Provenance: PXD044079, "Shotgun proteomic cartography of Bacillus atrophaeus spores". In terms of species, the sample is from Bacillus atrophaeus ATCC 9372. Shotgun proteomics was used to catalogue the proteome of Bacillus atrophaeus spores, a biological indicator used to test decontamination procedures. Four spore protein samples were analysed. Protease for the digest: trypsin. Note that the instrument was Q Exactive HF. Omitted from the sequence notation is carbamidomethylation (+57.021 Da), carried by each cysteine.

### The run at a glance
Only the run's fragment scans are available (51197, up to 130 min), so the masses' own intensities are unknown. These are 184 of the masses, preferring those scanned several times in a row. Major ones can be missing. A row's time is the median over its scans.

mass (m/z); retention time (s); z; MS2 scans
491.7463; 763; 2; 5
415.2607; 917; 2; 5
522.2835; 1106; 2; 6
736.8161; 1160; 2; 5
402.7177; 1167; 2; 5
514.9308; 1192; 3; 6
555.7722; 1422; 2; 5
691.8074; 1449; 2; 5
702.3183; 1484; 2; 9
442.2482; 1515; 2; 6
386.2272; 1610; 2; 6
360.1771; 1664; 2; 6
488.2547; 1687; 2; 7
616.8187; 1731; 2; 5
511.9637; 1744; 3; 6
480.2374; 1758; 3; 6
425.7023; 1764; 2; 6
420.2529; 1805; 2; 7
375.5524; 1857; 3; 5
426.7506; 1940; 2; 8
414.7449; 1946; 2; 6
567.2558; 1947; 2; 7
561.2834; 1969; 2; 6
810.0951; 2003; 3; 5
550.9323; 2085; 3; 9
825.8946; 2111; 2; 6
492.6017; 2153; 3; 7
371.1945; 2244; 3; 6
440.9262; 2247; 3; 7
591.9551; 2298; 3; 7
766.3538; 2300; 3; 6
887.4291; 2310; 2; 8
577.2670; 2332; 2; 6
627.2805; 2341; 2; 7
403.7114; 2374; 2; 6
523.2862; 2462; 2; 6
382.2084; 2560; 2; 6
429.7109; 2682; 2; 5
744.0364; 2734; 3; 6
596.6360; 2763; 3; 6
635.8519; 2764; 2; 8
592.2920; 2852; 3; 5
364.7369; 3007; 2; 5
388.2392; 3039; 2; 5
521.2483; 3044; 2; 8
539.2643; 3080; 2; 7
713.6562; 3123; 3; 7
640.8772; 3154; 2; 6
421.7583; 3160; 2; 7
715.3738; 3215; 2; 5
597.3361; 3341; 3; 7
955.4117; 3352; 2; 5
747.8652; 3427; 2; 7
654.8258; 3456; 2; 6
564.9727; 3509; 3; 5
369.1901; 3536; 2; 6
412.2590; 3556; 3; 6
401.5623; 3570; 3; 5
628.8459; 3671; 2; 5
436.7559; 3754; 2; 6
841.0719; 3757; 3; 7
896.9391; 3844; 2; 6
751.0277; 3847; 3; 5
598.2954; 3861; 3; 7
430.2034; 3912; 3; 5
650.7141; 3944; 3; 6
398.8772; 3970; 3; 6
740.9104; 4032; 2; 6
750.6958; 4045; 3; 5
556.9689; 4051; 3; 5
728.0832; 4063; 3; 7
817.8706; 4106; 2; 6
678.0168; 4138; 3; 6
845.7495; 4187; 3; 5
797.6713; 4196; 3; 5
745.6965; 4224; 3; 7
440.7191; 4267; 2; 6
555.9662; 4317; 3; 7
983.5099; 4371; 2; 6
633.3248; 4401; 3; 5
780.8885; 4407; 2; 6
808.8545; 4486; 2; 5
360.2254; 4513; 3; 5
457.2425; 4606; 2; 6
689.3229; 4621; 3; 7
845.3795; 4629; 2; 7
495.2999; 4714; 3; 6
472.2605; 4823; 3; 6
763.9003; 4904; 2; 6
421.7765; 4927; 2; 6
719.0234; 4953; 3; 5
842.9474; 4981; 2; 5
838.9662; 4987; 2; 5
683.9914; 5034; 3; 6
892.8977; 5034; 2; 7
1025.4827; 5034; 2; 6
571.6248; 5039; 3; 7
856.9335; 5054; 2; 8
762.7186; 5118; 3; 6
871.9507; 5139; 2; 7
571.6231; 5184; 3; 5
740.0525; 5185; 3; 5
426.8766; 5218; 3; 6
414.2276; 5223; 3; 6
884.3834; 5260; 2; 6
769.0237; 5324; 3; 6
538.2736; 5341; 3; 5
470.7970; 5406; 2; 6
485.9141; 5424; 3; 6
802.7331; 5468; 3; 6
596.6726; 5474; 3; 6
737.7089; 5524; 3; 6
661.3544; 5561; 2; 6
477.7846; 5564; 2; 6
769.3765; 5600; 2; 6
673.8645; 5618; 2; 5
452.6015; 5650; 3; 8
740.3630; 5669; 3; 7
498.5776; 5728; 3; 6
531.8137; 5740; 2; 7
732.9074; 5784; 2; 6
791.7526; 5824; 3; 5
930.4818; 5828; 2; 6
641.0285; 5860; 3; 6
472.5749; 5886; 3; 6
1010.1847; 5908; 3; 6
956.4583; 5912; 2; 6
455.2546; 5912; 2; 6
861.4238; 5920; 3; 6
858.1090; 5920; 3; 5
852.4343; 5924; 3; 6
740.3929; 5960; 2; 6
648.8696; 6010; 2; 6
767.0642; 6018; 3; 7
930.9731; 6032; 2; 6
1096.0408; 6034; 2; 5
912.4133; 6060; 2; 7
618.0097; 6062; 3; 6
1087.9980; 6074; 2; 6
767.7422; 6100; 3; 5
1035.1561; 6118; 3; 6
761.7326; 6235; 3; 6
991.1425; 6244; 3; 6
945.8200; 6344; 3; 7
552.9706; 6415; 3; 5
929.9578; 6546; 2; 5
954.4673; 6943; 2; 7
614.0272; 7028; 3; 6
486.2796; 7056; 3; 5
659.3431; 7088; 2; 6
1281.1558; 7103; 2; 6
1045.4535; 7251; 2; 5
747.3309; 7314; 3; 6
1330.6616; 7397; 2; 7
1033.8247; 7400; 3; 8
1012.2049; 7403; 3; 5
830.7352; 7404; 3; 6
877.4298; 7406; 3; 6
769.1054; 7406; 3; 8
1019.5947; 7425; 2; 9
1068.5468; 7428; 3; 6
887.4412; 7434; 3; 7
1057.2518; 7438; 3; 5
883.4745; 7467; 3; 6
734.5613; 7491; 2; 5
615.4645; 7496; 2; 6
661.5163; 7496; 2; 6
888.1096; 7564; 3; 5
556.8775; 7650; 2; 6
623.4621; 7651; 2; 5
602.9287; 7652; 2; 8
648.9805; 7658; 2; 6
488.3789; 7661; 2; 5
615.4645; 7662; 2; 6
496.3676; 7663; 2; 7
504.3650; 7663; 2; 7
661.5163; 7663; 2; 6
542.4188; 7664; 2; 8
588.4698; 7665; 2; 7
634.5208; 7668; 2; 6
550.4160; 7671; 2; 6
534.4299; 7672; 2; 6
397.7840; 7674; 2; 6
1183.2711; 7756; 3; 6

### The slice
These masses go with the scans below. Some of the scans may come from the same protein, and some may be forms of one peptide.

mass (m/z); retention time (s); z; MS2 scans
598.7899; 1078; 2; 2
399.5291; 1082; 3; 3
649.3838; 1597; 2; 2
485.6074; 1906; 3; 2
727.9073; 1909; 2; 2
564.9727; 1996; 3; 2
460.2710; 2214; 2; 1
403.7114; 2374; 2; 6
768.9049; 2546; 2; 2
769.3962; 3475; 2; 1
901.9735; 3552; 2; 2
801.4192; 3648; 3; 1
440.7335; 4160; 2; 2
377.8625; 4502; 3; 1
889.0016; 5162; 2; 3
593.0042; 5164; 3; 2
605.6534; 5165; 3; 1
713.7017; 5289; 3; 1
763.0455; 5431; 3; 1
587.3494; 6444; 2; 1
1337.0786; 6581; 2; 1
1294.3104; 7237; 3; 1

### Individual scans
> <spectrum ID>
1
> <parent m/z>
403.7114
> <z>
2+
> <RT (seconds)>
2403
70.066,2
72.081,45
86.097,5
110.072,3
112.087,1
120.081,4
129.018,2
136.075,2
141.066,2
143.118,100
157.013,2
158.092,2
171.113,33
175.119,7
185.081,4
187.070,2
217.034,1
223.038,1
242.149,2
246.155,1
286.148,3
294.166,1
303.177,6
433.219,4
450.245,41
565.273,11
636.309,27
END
Matches: {"AVADFGAR": "confident, 99%"}
From: Leucine dehydrogenase (BATR1942_10345, A0ABM5LYN3)
Fragment assignments: 143.118 a2, 72.081 immonium V, 450.245 y4, 171.113 b2, 636.309 y6, 565.273 y5, 175.119 y1, 303.177 y3, 120.081 immonium F, 433.219 y4-NH3, 286.148 y3-NH3, 242.149 b3, 187.070 int. AD, 158.092 y1-NH3, 112.087 immonium R-NH3, 246.155 y2

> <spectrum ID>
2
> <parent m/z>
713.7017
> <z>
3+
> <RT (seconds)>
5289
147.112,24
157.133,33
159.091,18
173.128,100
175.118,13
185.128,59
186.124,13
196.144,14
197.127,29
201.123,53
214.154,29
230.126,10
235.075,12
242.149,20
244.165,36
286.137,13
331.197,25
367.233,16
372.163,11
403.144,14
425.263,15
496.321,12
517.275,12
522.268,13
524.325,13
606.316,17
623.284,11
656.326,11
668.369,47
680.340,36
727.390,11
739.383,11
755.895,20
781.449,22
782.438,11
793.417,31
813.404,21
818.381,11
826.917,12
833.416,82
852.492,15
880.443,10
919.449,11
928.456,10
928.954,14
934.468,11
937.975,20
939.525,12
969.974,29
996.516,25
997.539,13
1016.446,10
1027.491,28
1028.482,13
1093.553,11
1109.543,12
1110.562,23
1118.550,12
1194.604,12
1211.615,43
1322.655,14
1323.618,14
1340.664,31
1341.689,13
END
Matches: {"LAVDADTIETNGSAIGDHVIK": "confident, 99%"}
From: Ribonuclease M5 (rnmV, A0ABM5M3E7)
Fragment assignments: 185.128 b2, 668.369 y6, 1211.615 y12, 157.133 a2, 1340.664 y13, 147.112 y1, 1110.562 y11, 781.449 y7, 242.149 int. AIG, 606.316 y12++, 852.492 y8, 403.144 int. DADT, 1322.655 y13-H2O, 286.137 int. AVD, 496.321 y4, 939.525 y9, 826.917 y16-NH3++, 1194.604 y12-NH3, 1093.553 y11-NH3, 727.390 y14++, 919.449 y18-H2O++, 928.456 b9

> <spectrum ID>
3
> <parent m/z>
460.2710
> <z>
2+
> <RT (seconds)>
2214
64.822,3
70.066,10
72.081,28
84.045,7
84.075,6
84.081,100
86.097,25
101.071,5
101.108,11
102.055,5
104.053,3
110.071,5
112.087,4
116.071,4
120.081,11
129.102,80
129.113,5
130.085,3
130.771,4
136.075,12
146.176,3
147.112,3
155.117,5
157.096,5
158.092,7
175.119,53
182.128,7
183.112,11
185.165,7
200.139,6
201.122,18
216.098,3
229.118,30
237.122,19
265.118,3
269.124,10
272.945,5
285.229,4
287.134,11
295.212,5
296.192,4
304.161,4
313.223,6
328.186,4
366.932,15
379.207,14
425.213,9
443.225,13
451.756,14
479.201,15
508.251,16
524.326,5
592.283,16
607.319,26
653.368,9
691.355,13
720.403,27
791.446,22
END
Matches: {"KAIVEGFR": "fairly confident, 95%"}
From: Nucleotide binding protein (BATR1942_01820, A0ABM5LU66)
Fragment assignments: 84.081 immonium K-NH3, 175.119 y1, 72.081 immonium V, 720.403 y6, 607.319 y5, 86.097 immonium L/I, 791.446 y7, 508.251 y4, 451.756 prec-NH3++, 379.207 y3, 101.108 a1, 120.081 immonium F, 183.112 b2-NH3, 84.045 immonium E-H2O, 158.092 y1-NH3, 182.128 b2-H2O, 313.223 b3, 200.139 b2, 295.212 b3-H2O, 102.055 immonium E, 129.113 immonium R, 285.229 a3, 112.087 immonium R-NH3, 304.161 y5++

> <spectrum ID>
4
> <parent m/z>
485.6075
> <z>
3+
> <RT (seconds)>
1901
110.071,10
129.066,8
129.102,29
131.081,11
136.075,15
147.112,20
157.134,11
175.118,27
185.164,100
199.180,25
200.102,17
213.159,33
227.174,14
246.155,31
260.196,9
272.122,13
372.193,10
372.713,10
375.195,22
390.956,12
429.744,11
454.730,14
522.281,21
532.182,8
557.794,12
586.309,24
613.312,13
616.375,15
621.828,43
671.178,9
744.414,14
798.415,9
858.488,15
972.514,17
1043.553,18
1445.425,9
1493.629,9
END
Matches: {"VIAGAANNQLKEAR": "confident, 99%"}
From: Leucine dehydrogenase (BATR1942_10345, A0ABM5LYN3)
Fragment assignments: 185.164 a2, 621.828 y12++, 213.159 b2, 246.155 y2, 175.118 y1, 586.309 y11++, 375.195 y3, 522.281 y9++, 1043.553 y9, 972.514 y8, 200.102 int. AGA, 616.375 y5, 613.312 y12-NH3++, 557.794 y10++, 429.744 y7++, 129.066 int. AG

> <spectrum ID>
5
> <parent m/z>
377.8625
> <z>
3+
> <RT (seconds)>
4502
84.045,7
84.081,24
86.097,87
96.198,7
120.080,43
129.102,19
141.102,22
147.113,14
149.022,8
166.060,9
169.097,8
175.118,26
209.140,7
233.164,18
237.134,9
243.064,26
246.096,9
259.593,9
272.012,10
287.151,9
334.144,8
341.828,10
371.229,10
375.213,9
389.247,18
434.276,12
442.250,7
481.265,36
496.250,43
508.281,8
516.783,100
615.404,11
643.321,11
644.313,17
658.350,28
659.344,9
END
Matches: unidentified

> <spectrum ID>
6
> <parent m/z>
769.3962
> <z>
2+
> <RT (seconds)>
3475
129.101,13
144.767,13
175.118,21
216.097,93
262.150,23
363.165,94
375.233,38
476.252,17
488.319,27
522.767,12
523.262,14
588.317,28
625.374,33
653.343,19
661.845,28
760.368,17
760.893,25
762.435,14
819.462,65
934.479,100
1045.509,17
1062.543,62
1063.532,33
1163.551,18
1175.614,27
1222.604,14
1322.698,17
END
Matches: {"SQFLQN[Deamidated]GHHILSR": "confident, 99%"}
From: Leucine dehydrogenase (BATR1942_10345, A0ABM5LYN3)
Fragment assignments: 934.479 y8, 363.165 b3, 216.097 b2, 819.462 y7, 1062.543 y9, 375.233 y3, 625.374 y5, 588.317 y10++, 661.845 y11++, 1175.614 y10, 488.319 y4, 760.893 prec-NH3++, 262.150 y2, 175.118 y1, 653.343 y11-NH3++, 1163.551 b10, 1045.509 y9-NH3, 1322.698 y11, 476.252 b4, 523.262 y9-NH3++, 762.435 y6, 522.767 y9-H2O++

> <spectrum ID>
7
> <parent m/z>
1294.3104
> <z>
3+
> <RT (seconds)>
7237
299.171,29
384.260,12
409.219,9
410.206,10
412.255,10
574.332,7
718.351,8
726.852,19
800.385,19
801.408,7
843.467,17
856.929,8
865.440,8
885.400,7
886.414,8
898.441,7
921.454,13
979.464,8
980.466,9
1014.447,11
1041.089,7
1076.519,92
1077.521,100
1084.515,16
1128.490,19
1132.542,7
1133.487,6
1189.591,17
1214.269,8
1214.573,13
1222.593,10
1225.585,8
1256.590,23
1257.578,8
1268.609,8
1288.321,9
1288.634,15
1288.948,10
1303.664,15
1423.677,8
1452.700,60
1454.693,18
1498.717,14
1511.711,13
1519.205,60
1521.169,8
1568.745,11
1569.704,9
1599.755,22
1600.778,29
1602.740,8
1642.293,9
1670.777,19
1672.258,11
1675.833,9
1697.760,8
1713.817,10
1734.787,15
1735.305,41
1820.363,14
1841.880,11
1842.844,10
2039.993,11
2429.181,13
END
Matches: no confident match

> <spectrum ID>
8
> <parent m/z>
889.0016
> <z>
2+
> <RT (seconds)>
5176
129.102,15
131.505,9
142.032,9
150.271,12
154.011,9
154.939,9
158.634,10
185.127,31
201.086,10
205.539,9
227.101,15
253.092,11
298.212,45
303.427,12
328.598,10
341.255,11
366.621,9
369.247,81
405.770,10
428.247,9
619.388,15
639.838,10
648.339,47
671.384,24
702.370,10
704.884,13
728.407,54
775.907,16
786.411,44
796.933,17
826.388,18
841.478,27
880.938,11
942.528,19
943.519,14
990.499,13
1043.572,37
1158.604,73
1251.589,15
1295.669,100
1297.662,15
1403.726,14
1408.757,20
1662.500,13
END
Matches: {"AIIAIHDTTLGPALGGTR": "confident, 99%"}
From: Leucine dehydrogenase (BATR1942_10345, A0ABM5LYN3)
Fragment assignments: 1295.669 y13, 369.247 b4, 1158.604 y12, 728.407 y8, 648.339 y13++, 298.212 b3, 1043.572 y11, 185.127 b2, 841.478 y9, 671.384 y7, 1408.757 y14, 942.528 y10, 796.933 y16++, 619.388 b6, 704.884 y14++, 341.255 a4, 253.092 int. HD, 639.838 y13-NH3++

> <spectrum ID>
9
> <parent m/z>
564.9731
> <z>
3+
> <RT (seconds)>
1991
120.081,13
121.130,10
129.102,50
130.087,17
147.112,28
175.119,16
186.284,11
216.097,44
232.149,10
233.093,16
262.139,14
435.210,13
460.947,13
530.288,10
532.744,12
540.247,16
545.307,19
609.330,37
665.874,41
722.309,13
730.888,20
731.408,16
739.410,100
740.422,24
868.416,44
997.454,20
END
Against scan 6, this peptide measures about 155.12 Da heavier. The peaks in common include that scan's b2 and y1. Moved by the same mass, divided by the ion's charge: that scan's y10++ to 665.874 (y11++ here), y11++ to 739.410 (y12++ here).
Matches: {"SQFLQNGHHILSRR": "fairly confident, 90%"}
From: Leucine dehydrogenase (BATR1942_10345, A0ABM5LYN3)
Fragment assignments: 739.410 y12++, 216.097 b2, 665.874 y11++, 609.330 y10++, 730.888 y12-NH3++, 545.307 y9++, 175.119 y1, 120.081 immonium F

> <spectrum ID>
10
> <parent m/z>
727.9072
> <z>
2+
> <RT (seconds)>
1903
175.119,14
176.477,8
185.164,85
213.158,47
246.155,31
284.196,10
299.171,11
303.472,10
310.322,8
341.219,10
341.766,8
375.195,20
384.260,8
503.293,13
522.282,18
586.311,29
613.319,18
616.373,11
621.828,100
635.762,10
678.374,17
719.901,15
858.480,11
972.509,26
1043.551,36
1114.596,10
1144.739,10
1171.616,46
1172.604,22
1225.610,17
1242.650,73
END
Same neutral mass as scan 4, in a different charge state and at about the same time. Recurring here: that scan's y2, y3, y5, y8, y9, y9++, y11++ and y12++.
Matches: {"VIAGAANNQLKEAR": "confident, 99%"}
From: Leucine dehydrogenase (BATR1942_10345, A0ABM5LYN3)
Fragment assignments: 621.828 y12++, 185.164 a2, 1242.650 y12, 213.158 b2, 1171.616 y11, 1043.551 y9, 246.155 y2, 586.311 y11++, 972.509 y8, 375.195 y3, 613.319 y12-NH3++, 522.282 y9++, 1225.610 y12-NH3, 678.374 y13++, 175.119 y1, 503.293 y4, 858.480 y7, 616.373 y5, 1114.596 y10, 284.196 b3, 341.219 b4

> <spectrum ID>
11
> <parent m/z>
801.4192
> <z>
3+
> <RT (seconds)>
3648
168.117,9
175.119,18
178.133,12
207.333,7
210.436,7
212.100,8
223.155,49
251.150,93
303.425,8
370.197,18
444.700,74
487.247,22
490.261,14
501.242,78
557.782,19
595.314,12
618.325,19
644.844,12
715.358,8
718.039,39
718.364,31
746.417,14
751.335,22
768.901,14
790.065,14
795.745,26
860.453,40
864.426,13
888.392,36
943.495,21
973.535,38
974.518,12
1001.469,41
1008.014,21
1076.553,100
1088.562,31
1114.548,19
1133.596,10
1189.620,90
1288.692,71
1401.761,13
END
Matches: {"HLHEEGANLIVTDINKQSVER": "confident, 99%"}
From: Leucine dehydrogenase (BATR1942_10345, A0ABM5LYN3)
Fragment assignments: 1076.553 y19++, 251.150 b2, 1189.620 y10, 501.242 b9++, 444.700 b8++, 1288.692 y11, 223.155 a2, 1001.469 b9, 860.453 y7, 718.039 y19+++, 973.535 y8, 888.392 b8, 1088.562 y9, 795.745 prec-NH3+++, 1008.014 y18++, 943.495 y17++, 557.782 b10++, 618.325 y5, 1114.548 b10, 175.119 y1, 370.197 b3-H2O, 490.261 y4, 746.417 y6, 1401.761 y12, 644.844 y11++, 595.314 y10++, 715.358 b13++

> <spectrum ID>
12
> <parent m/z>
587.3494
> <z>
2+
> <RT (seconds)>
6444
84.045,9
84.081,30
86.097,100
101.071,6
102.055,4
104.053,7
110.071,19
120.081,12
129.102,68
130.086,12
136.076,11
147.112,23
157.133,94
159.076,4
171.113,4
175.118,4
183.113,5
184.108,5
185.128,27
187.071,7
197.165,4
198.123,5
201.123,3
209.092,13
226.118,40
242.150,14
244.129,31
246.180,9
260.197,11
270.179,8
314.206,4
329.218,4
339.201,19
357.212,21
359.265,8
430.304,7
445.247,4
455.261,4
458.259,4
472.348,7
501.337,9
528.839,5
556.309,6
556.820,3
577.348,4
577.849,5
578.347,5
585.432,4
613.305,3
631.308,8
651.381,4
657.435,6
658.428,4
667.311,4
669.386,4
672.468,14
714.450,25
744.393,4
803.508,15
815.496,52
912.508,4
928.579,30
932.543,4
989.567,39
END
Matches: {"ALGEMSLLIVK": "confident, 99%"}
From: Nucleotide binding protein (BATR1942_01820, A0ABM5LU66)
Fragment assignments: 86.097 immonium L/I, 157.133 a2, 129.102 y1-H2O, 989.567 y9, 84.081 immonium K-NH3, 185.128 b2, 147.112 y1, 803.508 y7, 672.468 y6, 242.150 b3, 130.086 y1-NH3, 84.045 immonium E-H2O, 246.180 y2, 359.265 y3, 187.071 int. GE, 472.348 y4, 104.053 immonium M, 183.113 int. SL-H2O, 578.347 prec-H2O++, 102.055 immonium E, 171.113 int. LG, 159.076 int. GE-CO, 314.206 int. SLL, 932.543 y8, 458.259 y8-NH3++, 585.432 y5, 445.247 int. MSLL, 201.123 int. SL

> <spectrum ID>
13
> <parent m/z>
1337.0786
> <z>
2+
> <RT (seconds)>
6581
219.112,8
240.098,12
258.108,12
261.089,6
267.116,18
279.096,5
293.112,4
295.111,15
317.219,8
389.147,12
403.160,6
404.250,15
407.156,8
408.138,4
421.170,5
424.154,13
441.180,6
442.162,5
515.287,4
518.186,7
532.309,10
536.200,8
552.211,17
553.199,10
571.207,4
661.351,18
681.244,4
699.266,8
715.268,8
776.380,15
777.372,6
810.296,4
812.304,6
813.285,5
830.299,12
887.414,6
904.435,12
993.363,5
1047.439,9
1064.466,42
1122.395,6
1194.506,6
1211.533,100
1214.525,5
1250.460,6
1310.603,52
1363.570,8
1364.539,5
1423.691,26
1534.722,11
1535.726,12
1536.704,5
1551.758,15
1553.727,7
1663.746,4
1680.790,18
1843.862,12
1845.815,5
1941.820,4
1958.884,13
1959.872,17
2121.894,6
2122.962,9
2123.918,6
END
Matches: {"YMEQYDYEQLVFCQDEQSGLK": "confident, 99%"}
From: Leucine dehydrogenase (BATR1942_10345, A0ABM5LYN3)
Fragment assignments: 1211.533 y10, 1310.603 y11, 1064.466 y9, 1423.691 y12, 1680.790 y14, 267.116 a2, 661.351 y6, 1959.872 y16 iso1, 552.211 b4, 776.380 y7, 1551.758 y13, 404.250 y4, 295.111 b2, 424.154 b3, 1958.884 y16, 904.435 y8, 830.299 b6, 258.108 int. EQ, 389.147 int. MEQ, 1535.726 y13-NH3 iso1, 240.098 int. EQ-H2O, 1843.862 y15, 1534.722 y13-NH3, 532.309 y5, 1047.439 y9-NH3, 317.219 y3, 715.268 b5, 407.156 int. QYD, 536.200 int. EQYD, 1250.460 b9, 261.089 int. ME, 403.160 int. EQY-H2O, 1194.506 y10-NH3, 887.414 y8-NH3, 1122.395 b8, 421.170 int. EQY, 279.096 int. YD, 442.162 int. YDY, 993.363 b7, 813.285 b6-NH3, 1663.746 y14-NH3, 293.112 int. YE, 515.287 y5-NH3, 408.138 int. DYE

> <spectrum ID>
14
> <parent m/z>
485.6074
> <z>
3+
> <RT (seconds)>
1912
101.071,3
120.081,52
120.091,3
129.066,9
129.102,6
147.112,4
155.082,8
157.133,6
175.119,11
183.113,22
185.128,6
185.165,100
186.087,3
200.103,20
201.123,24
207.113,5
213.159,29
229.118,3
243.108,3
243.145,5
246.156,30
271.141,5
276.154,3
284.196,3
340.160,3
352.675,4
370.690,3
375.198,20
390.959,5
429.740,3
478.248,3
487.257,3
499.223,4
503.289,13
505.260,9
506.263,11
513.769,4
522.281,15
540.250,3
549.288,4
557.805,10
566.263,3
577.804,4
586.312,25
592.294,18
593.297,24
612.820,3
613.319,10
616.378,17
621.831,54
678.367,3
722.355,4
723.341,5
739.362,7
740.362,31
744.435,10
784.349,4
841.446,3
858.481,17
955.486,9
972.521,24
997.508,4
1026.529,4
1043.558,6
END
The same precursor as scan 4 and at about the same time. Recurring here: scan 4's y5, y7++, y8, y9, y9++, y10++, y11++ and y12++.
Matches: {"VIAGAANNQLKEAR": "confident, 99%"}
From: Leucine dehydrogenase (BATR1942_10345, A0ABM5LYN3)
Fragment assignments: 185.165 a2, 621.831 y12++, 246.156 y2, 213.159 b2, 586.312 y11++, 972.521 y8, 200.103 int. AGA, 375.198 y3, 616.378 y5, 858.481 y7, 522.281 y9++, 503.289 y4, 175.119 y1, 613.319 y12-NH3++, 744.435 y6, 557.805 y10++, 955.486 y8-NH3, 129.066 int. AG, 185.128 int. IA, 157.133 int. IA-CO, 1043.558 y9, 243.145 y4-H2O++, 271.141 int. AGAA, 577.804 y11-NH3++, 513.769 y9-NH3++, 1026.529 y9-NH3, 549.288 y10-NH3++, 101.071 immonium Q, 284.196 b3, 429.740 y7++, 841.446 y7-NH3, 478.248 y8-NH3++, 186.087 int. AN, 243.108 int. NQ, 612.820 y12-H2O++, 678.367 y13++

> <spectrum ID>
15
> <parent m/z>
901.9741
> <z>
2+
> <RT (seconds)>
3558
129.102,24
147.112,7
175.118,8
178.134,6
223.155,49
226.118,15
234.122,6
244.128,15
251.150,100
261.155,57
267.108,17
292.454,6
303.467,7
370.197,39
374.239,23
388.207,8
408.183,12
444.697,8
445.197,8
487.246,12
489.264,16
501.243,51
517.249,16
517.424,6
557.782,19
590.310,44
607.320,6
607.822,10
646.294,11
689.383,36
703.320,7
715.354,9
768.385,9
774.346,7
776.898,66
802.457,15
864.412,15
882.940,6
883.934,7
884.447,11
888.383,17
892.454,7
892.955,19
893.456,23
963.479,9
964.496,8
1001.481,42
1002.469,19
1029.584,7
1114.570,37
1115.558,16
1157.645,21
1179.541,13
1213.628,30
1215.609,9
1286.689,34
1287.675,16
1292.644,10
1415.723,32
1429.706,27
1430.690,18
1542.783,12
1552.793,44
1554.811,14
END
Compared with scan 11, this peptide measures about 599.30 Da lighter. Recurring here: that scan's b2, b8, b8++, b9, b9++, b10, b10++ and b13++. Moved by the same mass: that scan's y6 to 147.112 (y1 here), y7 to 261.155 (y2 here), y8 to 374.239 (y3 here), y9 to 489.264 (y4 here), y10 to 590.310 (y5 here).
Matches: {"HLHEEGANLIVTDINK": "confident, 99%"}
From: Leucine dehydrogenase (BATR1942_10345, A0ABM5LYN3)
Fragment assignments: 251.150 b2, 776.898 y14++, 261.155 y2, 501.243 b9++, 223.155 a2, 1552.793 y14, 590.310 y5, 1001.481 b9, 370.197 b3-H2O, 1114.570 b10, 689.383 y6, 1286.689 y12, 1415.723 y13, 1213.628 b11, 1429.706 b13, 129.102 y1-H2O, 374.239 y3, 893.456 prec-NH3++, 1157.645 y11, 892.955 prec-H2O++, 557.782 b10++, 267.108 int. HE, 888.383 b8, 489.264 y4, 517.249 b4, 802.457 y7, 244.128 y2-NH3, 1542.783 b14, 646.294 b5, 768.385 y14-NH3++, 715.354 b13++, 388.207 b3, 445.197 b8++ iso1, 444.697 b8++, 1029.584 y9, 703.320 b6, 774.346 b7, 147.112 y1, 607.320 b11++

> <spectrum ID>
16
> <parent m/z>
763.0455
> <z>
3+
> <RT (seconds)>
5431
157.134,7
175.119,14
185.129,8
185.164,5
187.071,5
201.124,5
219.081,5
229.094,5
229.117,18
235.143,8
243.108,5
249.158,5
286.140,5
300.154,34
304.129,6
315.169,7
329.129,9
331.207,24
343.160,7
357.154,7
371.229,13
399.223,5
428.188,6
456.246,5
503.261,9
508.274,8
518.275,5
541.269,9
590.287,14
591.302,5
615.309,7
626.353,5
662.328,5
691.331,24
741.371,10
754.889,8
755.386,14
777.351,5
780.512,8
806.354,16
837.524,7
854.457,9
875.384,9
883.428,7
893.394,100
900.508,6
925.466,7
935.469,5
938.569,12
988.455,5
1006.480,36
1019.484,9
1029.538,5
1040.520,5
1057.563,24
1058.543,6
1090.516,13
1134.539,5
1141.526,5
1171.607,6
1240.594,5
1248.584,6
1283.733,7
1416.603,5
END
Matches: no confident match

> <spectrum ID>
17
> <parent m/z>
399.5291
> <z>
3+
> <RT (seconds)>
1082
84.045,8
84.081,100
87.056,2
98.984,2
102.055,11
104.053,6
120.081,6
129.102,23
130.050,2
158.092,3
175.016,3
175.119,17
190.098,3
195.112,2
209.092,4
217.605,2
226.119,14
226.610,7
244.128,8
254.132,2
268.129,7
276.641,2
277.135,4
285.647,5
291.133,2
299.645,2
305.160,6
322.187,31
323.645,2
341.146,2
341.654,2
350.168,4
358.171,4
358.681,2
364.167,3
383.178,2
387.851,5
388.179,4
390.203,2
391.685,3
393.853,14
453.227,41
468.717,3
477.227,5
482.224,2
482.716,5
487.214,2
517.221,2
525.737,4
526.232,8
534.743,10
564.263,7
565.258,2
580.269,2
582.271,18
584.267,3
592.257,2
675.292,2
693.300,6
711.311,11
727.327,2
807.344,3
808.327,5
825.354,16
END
Matches: {"KDKNEEMFR": "confident, 99%"}
From: Leucine dehydrogenase (BATR1942_10345, A0ABM5LYN3)
Fragment assignments: 84.081 immonium K-NH3, 453.227 y3, 322.187 y2, 582.271 y4, 175.119 y1, 825.354 y6, 393.853 prec-NH3+++, 226.119 b2-H2O, 711.311 y5, 102.055 immonium E, 534.743 y8++, 244.128 b2, 526.232 y8-NH3++, 84.045 immonium E-H2O, 564.263 y4-H2O, 693.300 y5-H2O, 104.053 immonium M, 305.160 y2-NH3, 120.081 immonium F, 808.327 y6-NH3, 477.227 y7++, 525.737 y8-H2O++, 358.171 int. DKN, 158.092 y1-NH3, 807.344 y6-H2O, 364.167 b6-NH3++, 468.717 y7-NH3++, 87.056 immonium N, 299.645 b5-NH3++, 487.214 int. DKNE, 727.327 b6-NH3

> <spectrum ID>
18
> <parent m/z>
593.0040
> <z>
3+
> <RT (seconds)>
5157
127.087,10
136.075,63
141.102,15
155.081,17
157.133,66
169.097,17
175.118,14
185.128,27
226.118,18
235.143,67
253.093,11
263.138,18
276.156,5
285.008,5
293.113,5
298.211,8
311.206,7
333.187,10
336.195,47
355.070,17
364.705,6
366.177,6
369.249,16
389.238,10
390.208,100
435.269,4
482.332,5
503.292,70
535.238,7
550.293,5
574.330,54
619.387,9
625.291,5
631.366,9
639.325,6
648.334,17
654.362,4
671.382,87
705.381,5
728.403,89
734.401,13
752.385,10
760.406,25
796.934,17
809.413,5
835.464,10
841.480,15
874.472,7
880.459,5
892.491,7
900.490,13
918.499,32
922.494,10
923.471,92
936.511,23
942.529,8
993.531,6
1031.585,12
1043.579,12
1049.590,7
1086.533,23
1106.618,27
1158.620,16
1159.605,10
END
The same neutral mass as scan 8, in a different charge state and at about the same time. Recurring here: scan 8's b6, y7, y8, y9, y10, y11, y13++ and y16++.
Matches: {"AIIAIHDTTLGPALGGTR": "confident, 99%"}
From: Leucine dehydrogenase (BATR1942_10345, A0ABM5LYN3)
Fragment assignments: 390.208 y4, 728.403 y8, 671.382 y7, 503.292 y5, 157.133 a2, 574.330 y6, 336.195 y7++, 918.499 b9-H2O, 1106.618 b11, 185.128 b2, 936.511 b9, 226.118 int. GPA, 648.334 y13++, 169.097 int. PA, 796.934 y16++, 155.081 int. GP, 369.249 b4, 841.480 y9, 141.102 int. PA-CO, 175.118 y1, 1043.579 y11, 1031.585 b10-H2O, 253.093 int. HD, 835.464 b8, 127.087 int. GP-CO, 333.187 y3, 619.387 b6, 298.211 b3, 942.529 y10, 1049.590 b10, 639.325 y13-H2O++, 366.177 int. IHD, 364.705 y8++, 482.332 b5, 435.269 int. IAIH
Apparently also in the isolation window: VYYEELLEK (2+), giving 263.138 b2, 276.156 y2, 389.238 y3, 631.366 y5, 760.406 y6, 923.471 y7, 1086.533 y8

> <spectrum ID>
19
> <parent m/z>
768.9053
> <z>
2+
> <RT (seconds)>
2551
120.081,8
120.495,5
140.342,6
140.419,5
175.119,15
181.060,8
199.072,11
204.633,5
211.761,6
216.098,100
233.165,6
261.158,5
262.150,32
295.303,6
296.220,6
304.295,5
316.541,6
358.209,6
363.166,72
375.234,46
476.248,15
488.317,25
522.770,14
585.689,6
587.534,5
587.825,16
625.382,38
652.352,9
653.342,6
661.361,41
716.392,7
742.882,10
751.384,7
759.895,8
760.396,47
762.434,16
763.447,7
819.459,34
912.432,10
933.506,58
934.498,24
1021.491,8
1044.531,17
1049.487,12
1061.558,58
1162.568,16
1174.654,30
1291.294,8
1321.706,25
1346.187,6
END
Compared with scan 6, the neutral mass is about 0.98 Da lighter. The peaks in common include scan 6's b4, y1, y2, y3, y4, y5, y6 and y7. Shifted by that mass, divided by the ion's charge: that scan's b10 to 1162.568, y8 to 933.506, y9 to 1061.558, y10 to 1174.654, y10++ to 587.825.
Matches: {"SQFLQNGHHILSR": "confident, 99%"}
From: Leucine dehydrogenase (BATR1942_10345, A0ABM5LYN3)
Fragment assignments: 216.098 b2, 363.166 b3, 933.506 y8, 1061.558 y9, 760.396 prec-NH3++, 375.234 y3, 661.361 y11++, 625.382 y5, 819.459 y7, 262.150 y2, 1174.654 y10, 1321.706 y11, 488.317 y4, 1044.531 y9-NH3, 587.825 y10++, 762.434 y6, 1162.568 b10, 175.119 y1, 476.248 b4, 522.770 y9-NH3++, 1049.487 b9, 199.072 b2-NH3, 912.432 b8, 652.352 y11-H2O++, 1021.491 a9, 120.081 immonium F, 759.895 prec-H2O++, 716.392 y12-H2O++, 233.165 int. FL-CO, 358.209 y3-NH3, 261.158 int. FL

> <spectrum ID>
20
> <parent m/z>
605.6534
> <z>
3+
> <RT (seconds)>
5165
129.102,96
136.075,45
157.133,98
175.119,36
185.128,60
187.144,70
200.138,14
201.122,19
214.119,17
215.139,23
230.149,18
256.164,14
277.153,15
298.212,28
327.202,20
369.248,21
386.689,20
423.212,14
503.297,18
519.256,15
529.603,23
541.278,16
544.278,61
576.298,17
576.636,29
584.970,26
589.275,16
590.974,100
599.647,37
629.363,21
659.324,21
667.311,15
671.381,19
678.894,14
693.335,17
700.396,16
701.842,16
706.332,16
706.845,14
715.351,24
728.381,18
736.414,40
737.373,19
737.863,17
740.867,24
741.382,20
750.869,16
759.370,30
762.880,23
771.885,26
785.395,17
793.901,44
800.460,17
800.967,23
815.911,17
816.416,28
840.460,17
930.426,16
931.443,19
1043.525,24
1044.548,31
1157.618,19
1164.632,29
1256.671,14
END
Against scan 18, this peptide measures about 37.95 Da heavier. Recurring here: that scan's b2, b3, b4, y1, y5 and y7. Shifted by that mass, divided by the ion's charge: that scan's y13++ to 667.311, y16++ to 815.911.
Matches: {"AIIAIHDTTLGPALGGTR and a calcium ion in place of two protons (+37.947 Da), position not fixed by the fragments": "fairly confident, 90%"}
From: Leucine dehydrogenase (BATR1942_10345, A0ABM5LYN3)
Fragment assignments: 157.133 a2, 544.278 b10++, 185.128 b2, 599.647 prec-H2O+++, 175.119 y1, 759.370 y15++, 298.212 b3, 816.416 y16++ iso1, 369.248 b4, 386.689 b7++, 671.381 y7, 503.297 y5, 815.911 y16++, 667.311 y13++

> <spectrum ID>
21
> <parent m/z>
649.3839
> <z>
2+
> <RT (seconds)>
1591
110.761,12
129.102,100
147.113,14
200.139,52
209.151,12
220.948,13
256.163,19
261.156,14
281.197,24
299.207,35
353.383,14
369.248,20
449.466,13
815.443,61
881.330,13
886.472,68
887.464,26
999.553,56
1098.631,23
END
Matches: {"AKVIAGAANNQLK": "fairly confident, 90%"}
From: Leucine dehydrogenase (BATR1942_10345, A0ABM5LYN3)
Fragment assignments: 129.102 y1-H2O, 886.472 y9, 815.443 y8, 999.553 y10, 200.139 b2, 299.207 b3, 281.197 b3-H2O, 1098.631 y11, 147.113 y1

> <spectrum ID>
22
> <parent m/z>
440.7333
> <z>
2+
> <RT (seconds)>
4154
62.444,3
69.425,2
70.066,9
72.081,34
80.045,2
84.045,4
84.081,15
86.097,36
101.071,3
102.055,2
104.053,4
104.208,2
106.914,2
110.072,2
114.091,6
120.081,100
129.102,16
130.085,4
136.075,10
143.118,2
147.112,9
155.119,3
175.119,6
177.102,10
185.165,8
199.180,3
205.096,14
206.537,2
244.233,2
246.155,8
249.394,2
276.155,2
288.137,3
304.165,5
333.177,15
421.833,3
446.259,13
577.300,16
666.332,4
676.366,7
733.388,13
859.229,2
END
Matches: {"FGVMLGEK": "confident, 99%"}
From: Nucleotide binding protein (BATR1942_01820, A0ABM5LU66)
Fragment assignments: 120.081 immonium F, 86.097 immonium L/I, 72.081 immonium V, 577.300 y5, 129.102 y1-H2O, 84.081 immonium K-NH3, 333.177 y3, 205.096 b2, 733.388 y7, 446.259 y4, 177.102 a2, 147.112 y1, 676.366 y6, 304.165 b3, 130.085 y1-NH3, 84.045 immonium E-H2O, 104.053 immonium M, 288.137 int. GVM, 102.055 immonium E, 276.155 y2

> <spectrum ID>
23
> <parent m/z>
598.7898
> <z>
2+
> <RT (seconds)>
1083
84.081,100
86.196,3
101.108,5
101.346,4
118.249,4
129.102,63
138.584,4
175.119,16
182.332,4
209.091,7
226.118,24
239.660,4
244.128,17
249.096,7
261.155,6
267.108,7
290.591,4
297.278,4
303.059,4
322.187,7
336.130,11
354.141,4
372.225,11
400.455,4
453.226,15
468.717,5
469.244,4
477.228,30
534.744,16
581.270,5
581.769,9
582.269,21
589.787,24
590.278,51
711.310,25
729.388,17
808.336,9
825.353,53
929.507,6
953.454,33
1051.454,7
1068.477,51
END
The same neutral mass as scan 17, at another charge and at about the same time. Recurring here: that scan's y1, y2, y3, y4, y5, y6, y7++ and y8++.
Matches: {"KDKNEEMFR": "confident, 99%"}
From: Leucine dehydrogenase (BATR1942_10345, A0ABM5LYN3)
Fragment assignments: 84.081 immonium K-NH3, 825.353 y6, 590.278 prec-NH3++, 1068.477 y8, 953.454 y7, 477.228 y7++, 711.310 y5, 589.787 prec-H2O++, 226.118 b2-H2O, 582.269 y4, 244.128 b2, 534.744 y8++, 175.119 y1, 453.226 y3, 372.225 b3, 1051.454 y8-NH3, 322.187 y2, 101.108 a1, 468.717 y7-NH3++, 469.244 b4-NH3

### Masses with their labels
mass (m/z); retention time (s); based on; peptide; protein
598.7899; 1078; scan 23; KDKNEEMFR; Leucine dehydrogenase (A0ABM5LYN3)
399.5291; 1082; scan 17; KDKNEEMFR; Leucine dehydrogenase (A0ABM5LYN3)
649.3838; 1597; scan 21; AKVIAGAANNQLK; Leucine dehydrogenase (A0ABM5LYN3)
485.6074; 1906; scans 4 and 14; VIAGAANNQLKEAR; Leucine dehydrogenase (A0ABM5LYN3)
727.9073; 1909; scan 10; VIAGAANNQLKEAR; Leucine dehydrogenase (A0ABM5LYN3)
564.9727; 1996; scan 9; SQFLQNGHHILSRR; Leucine dehydrogenase (A0ABM5LYN3)
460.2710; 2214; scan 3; KAIVEGFR; Nucleotide binding protein (A0ABM5LU66)
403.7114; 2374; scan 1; AVADFGAR; Leucine dehydrogenase (A0ABM5LYN3)
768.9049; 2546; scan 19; SQFLQNGHHILSR; Leucine dehydrogenase (A0ABM5LYN3)
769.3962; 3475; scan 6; SQFLQN[Deamidated]GHHILSR; Leucine dehydrogenase (A0ABM5LYN3)
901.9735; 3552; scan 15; HLHEEGANLIVTDINK; Leucine dehydrogenase (A0ABM5LYN3)
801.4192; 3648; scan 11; HLHEEGANLIVTDINKQSVER; Leucine dehydrogenase (A0ABM5LYN3)
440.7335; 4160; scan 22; FGVMLGEK; Nucleotide binding protein (A0ABM5LU66)
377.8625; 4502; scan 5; unlabelled; -
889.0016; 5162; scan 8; AIIAIHDTTLGPALGGTR; Leucine dehydrogenase (A0ABM5LYN3)
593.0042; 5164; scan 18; AIIAIHDTTLGPALGGTR; Leucine dehydrogenase (A0ABM5LYN3)
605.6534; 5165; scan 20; AIIAIHDTTLGPALGGTR with a calcium ion in place of two protons (+37.947 Da); the site is not settled; Leucine dehydrogenase (A0ABM5LYN3)
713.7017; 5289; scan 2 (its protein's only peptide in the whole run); LAVDADTIETNGSAIGDHVIK; rnmV (rests on one peptide)
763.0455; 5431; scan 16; unlabelled; -
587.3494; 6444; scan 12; ALGEMSLLIVK; Nucleotide binding protein (A0ABM5LU66)
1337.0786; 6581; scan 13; YMEQYDYEQLVFCQDEQSGLK; Leucine dehydrogenase (A0ABM5LYN3)
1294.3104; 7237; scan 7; unlabelled; -

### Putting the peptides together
- Scans 1, 4, 6, 8, 9, 10, 11, 13, 14, 15, 17, 18, 19, 20, 21 and 23: 10 peptides of Leucine dehydrogenase (BATR1942_10345, A0ABM5LYN3). These scans cover residues 6-44, 89-97, 191-219, 253-268 and 351-364 of its 364 residues.
- Scans 3, 12 and 22: 3 peptides of Nucleotide binding protein (BATR1942_01820, A0ABM5LU66). These scans cover residues 164-171, 258-268 and 276-283 of its 303 residues.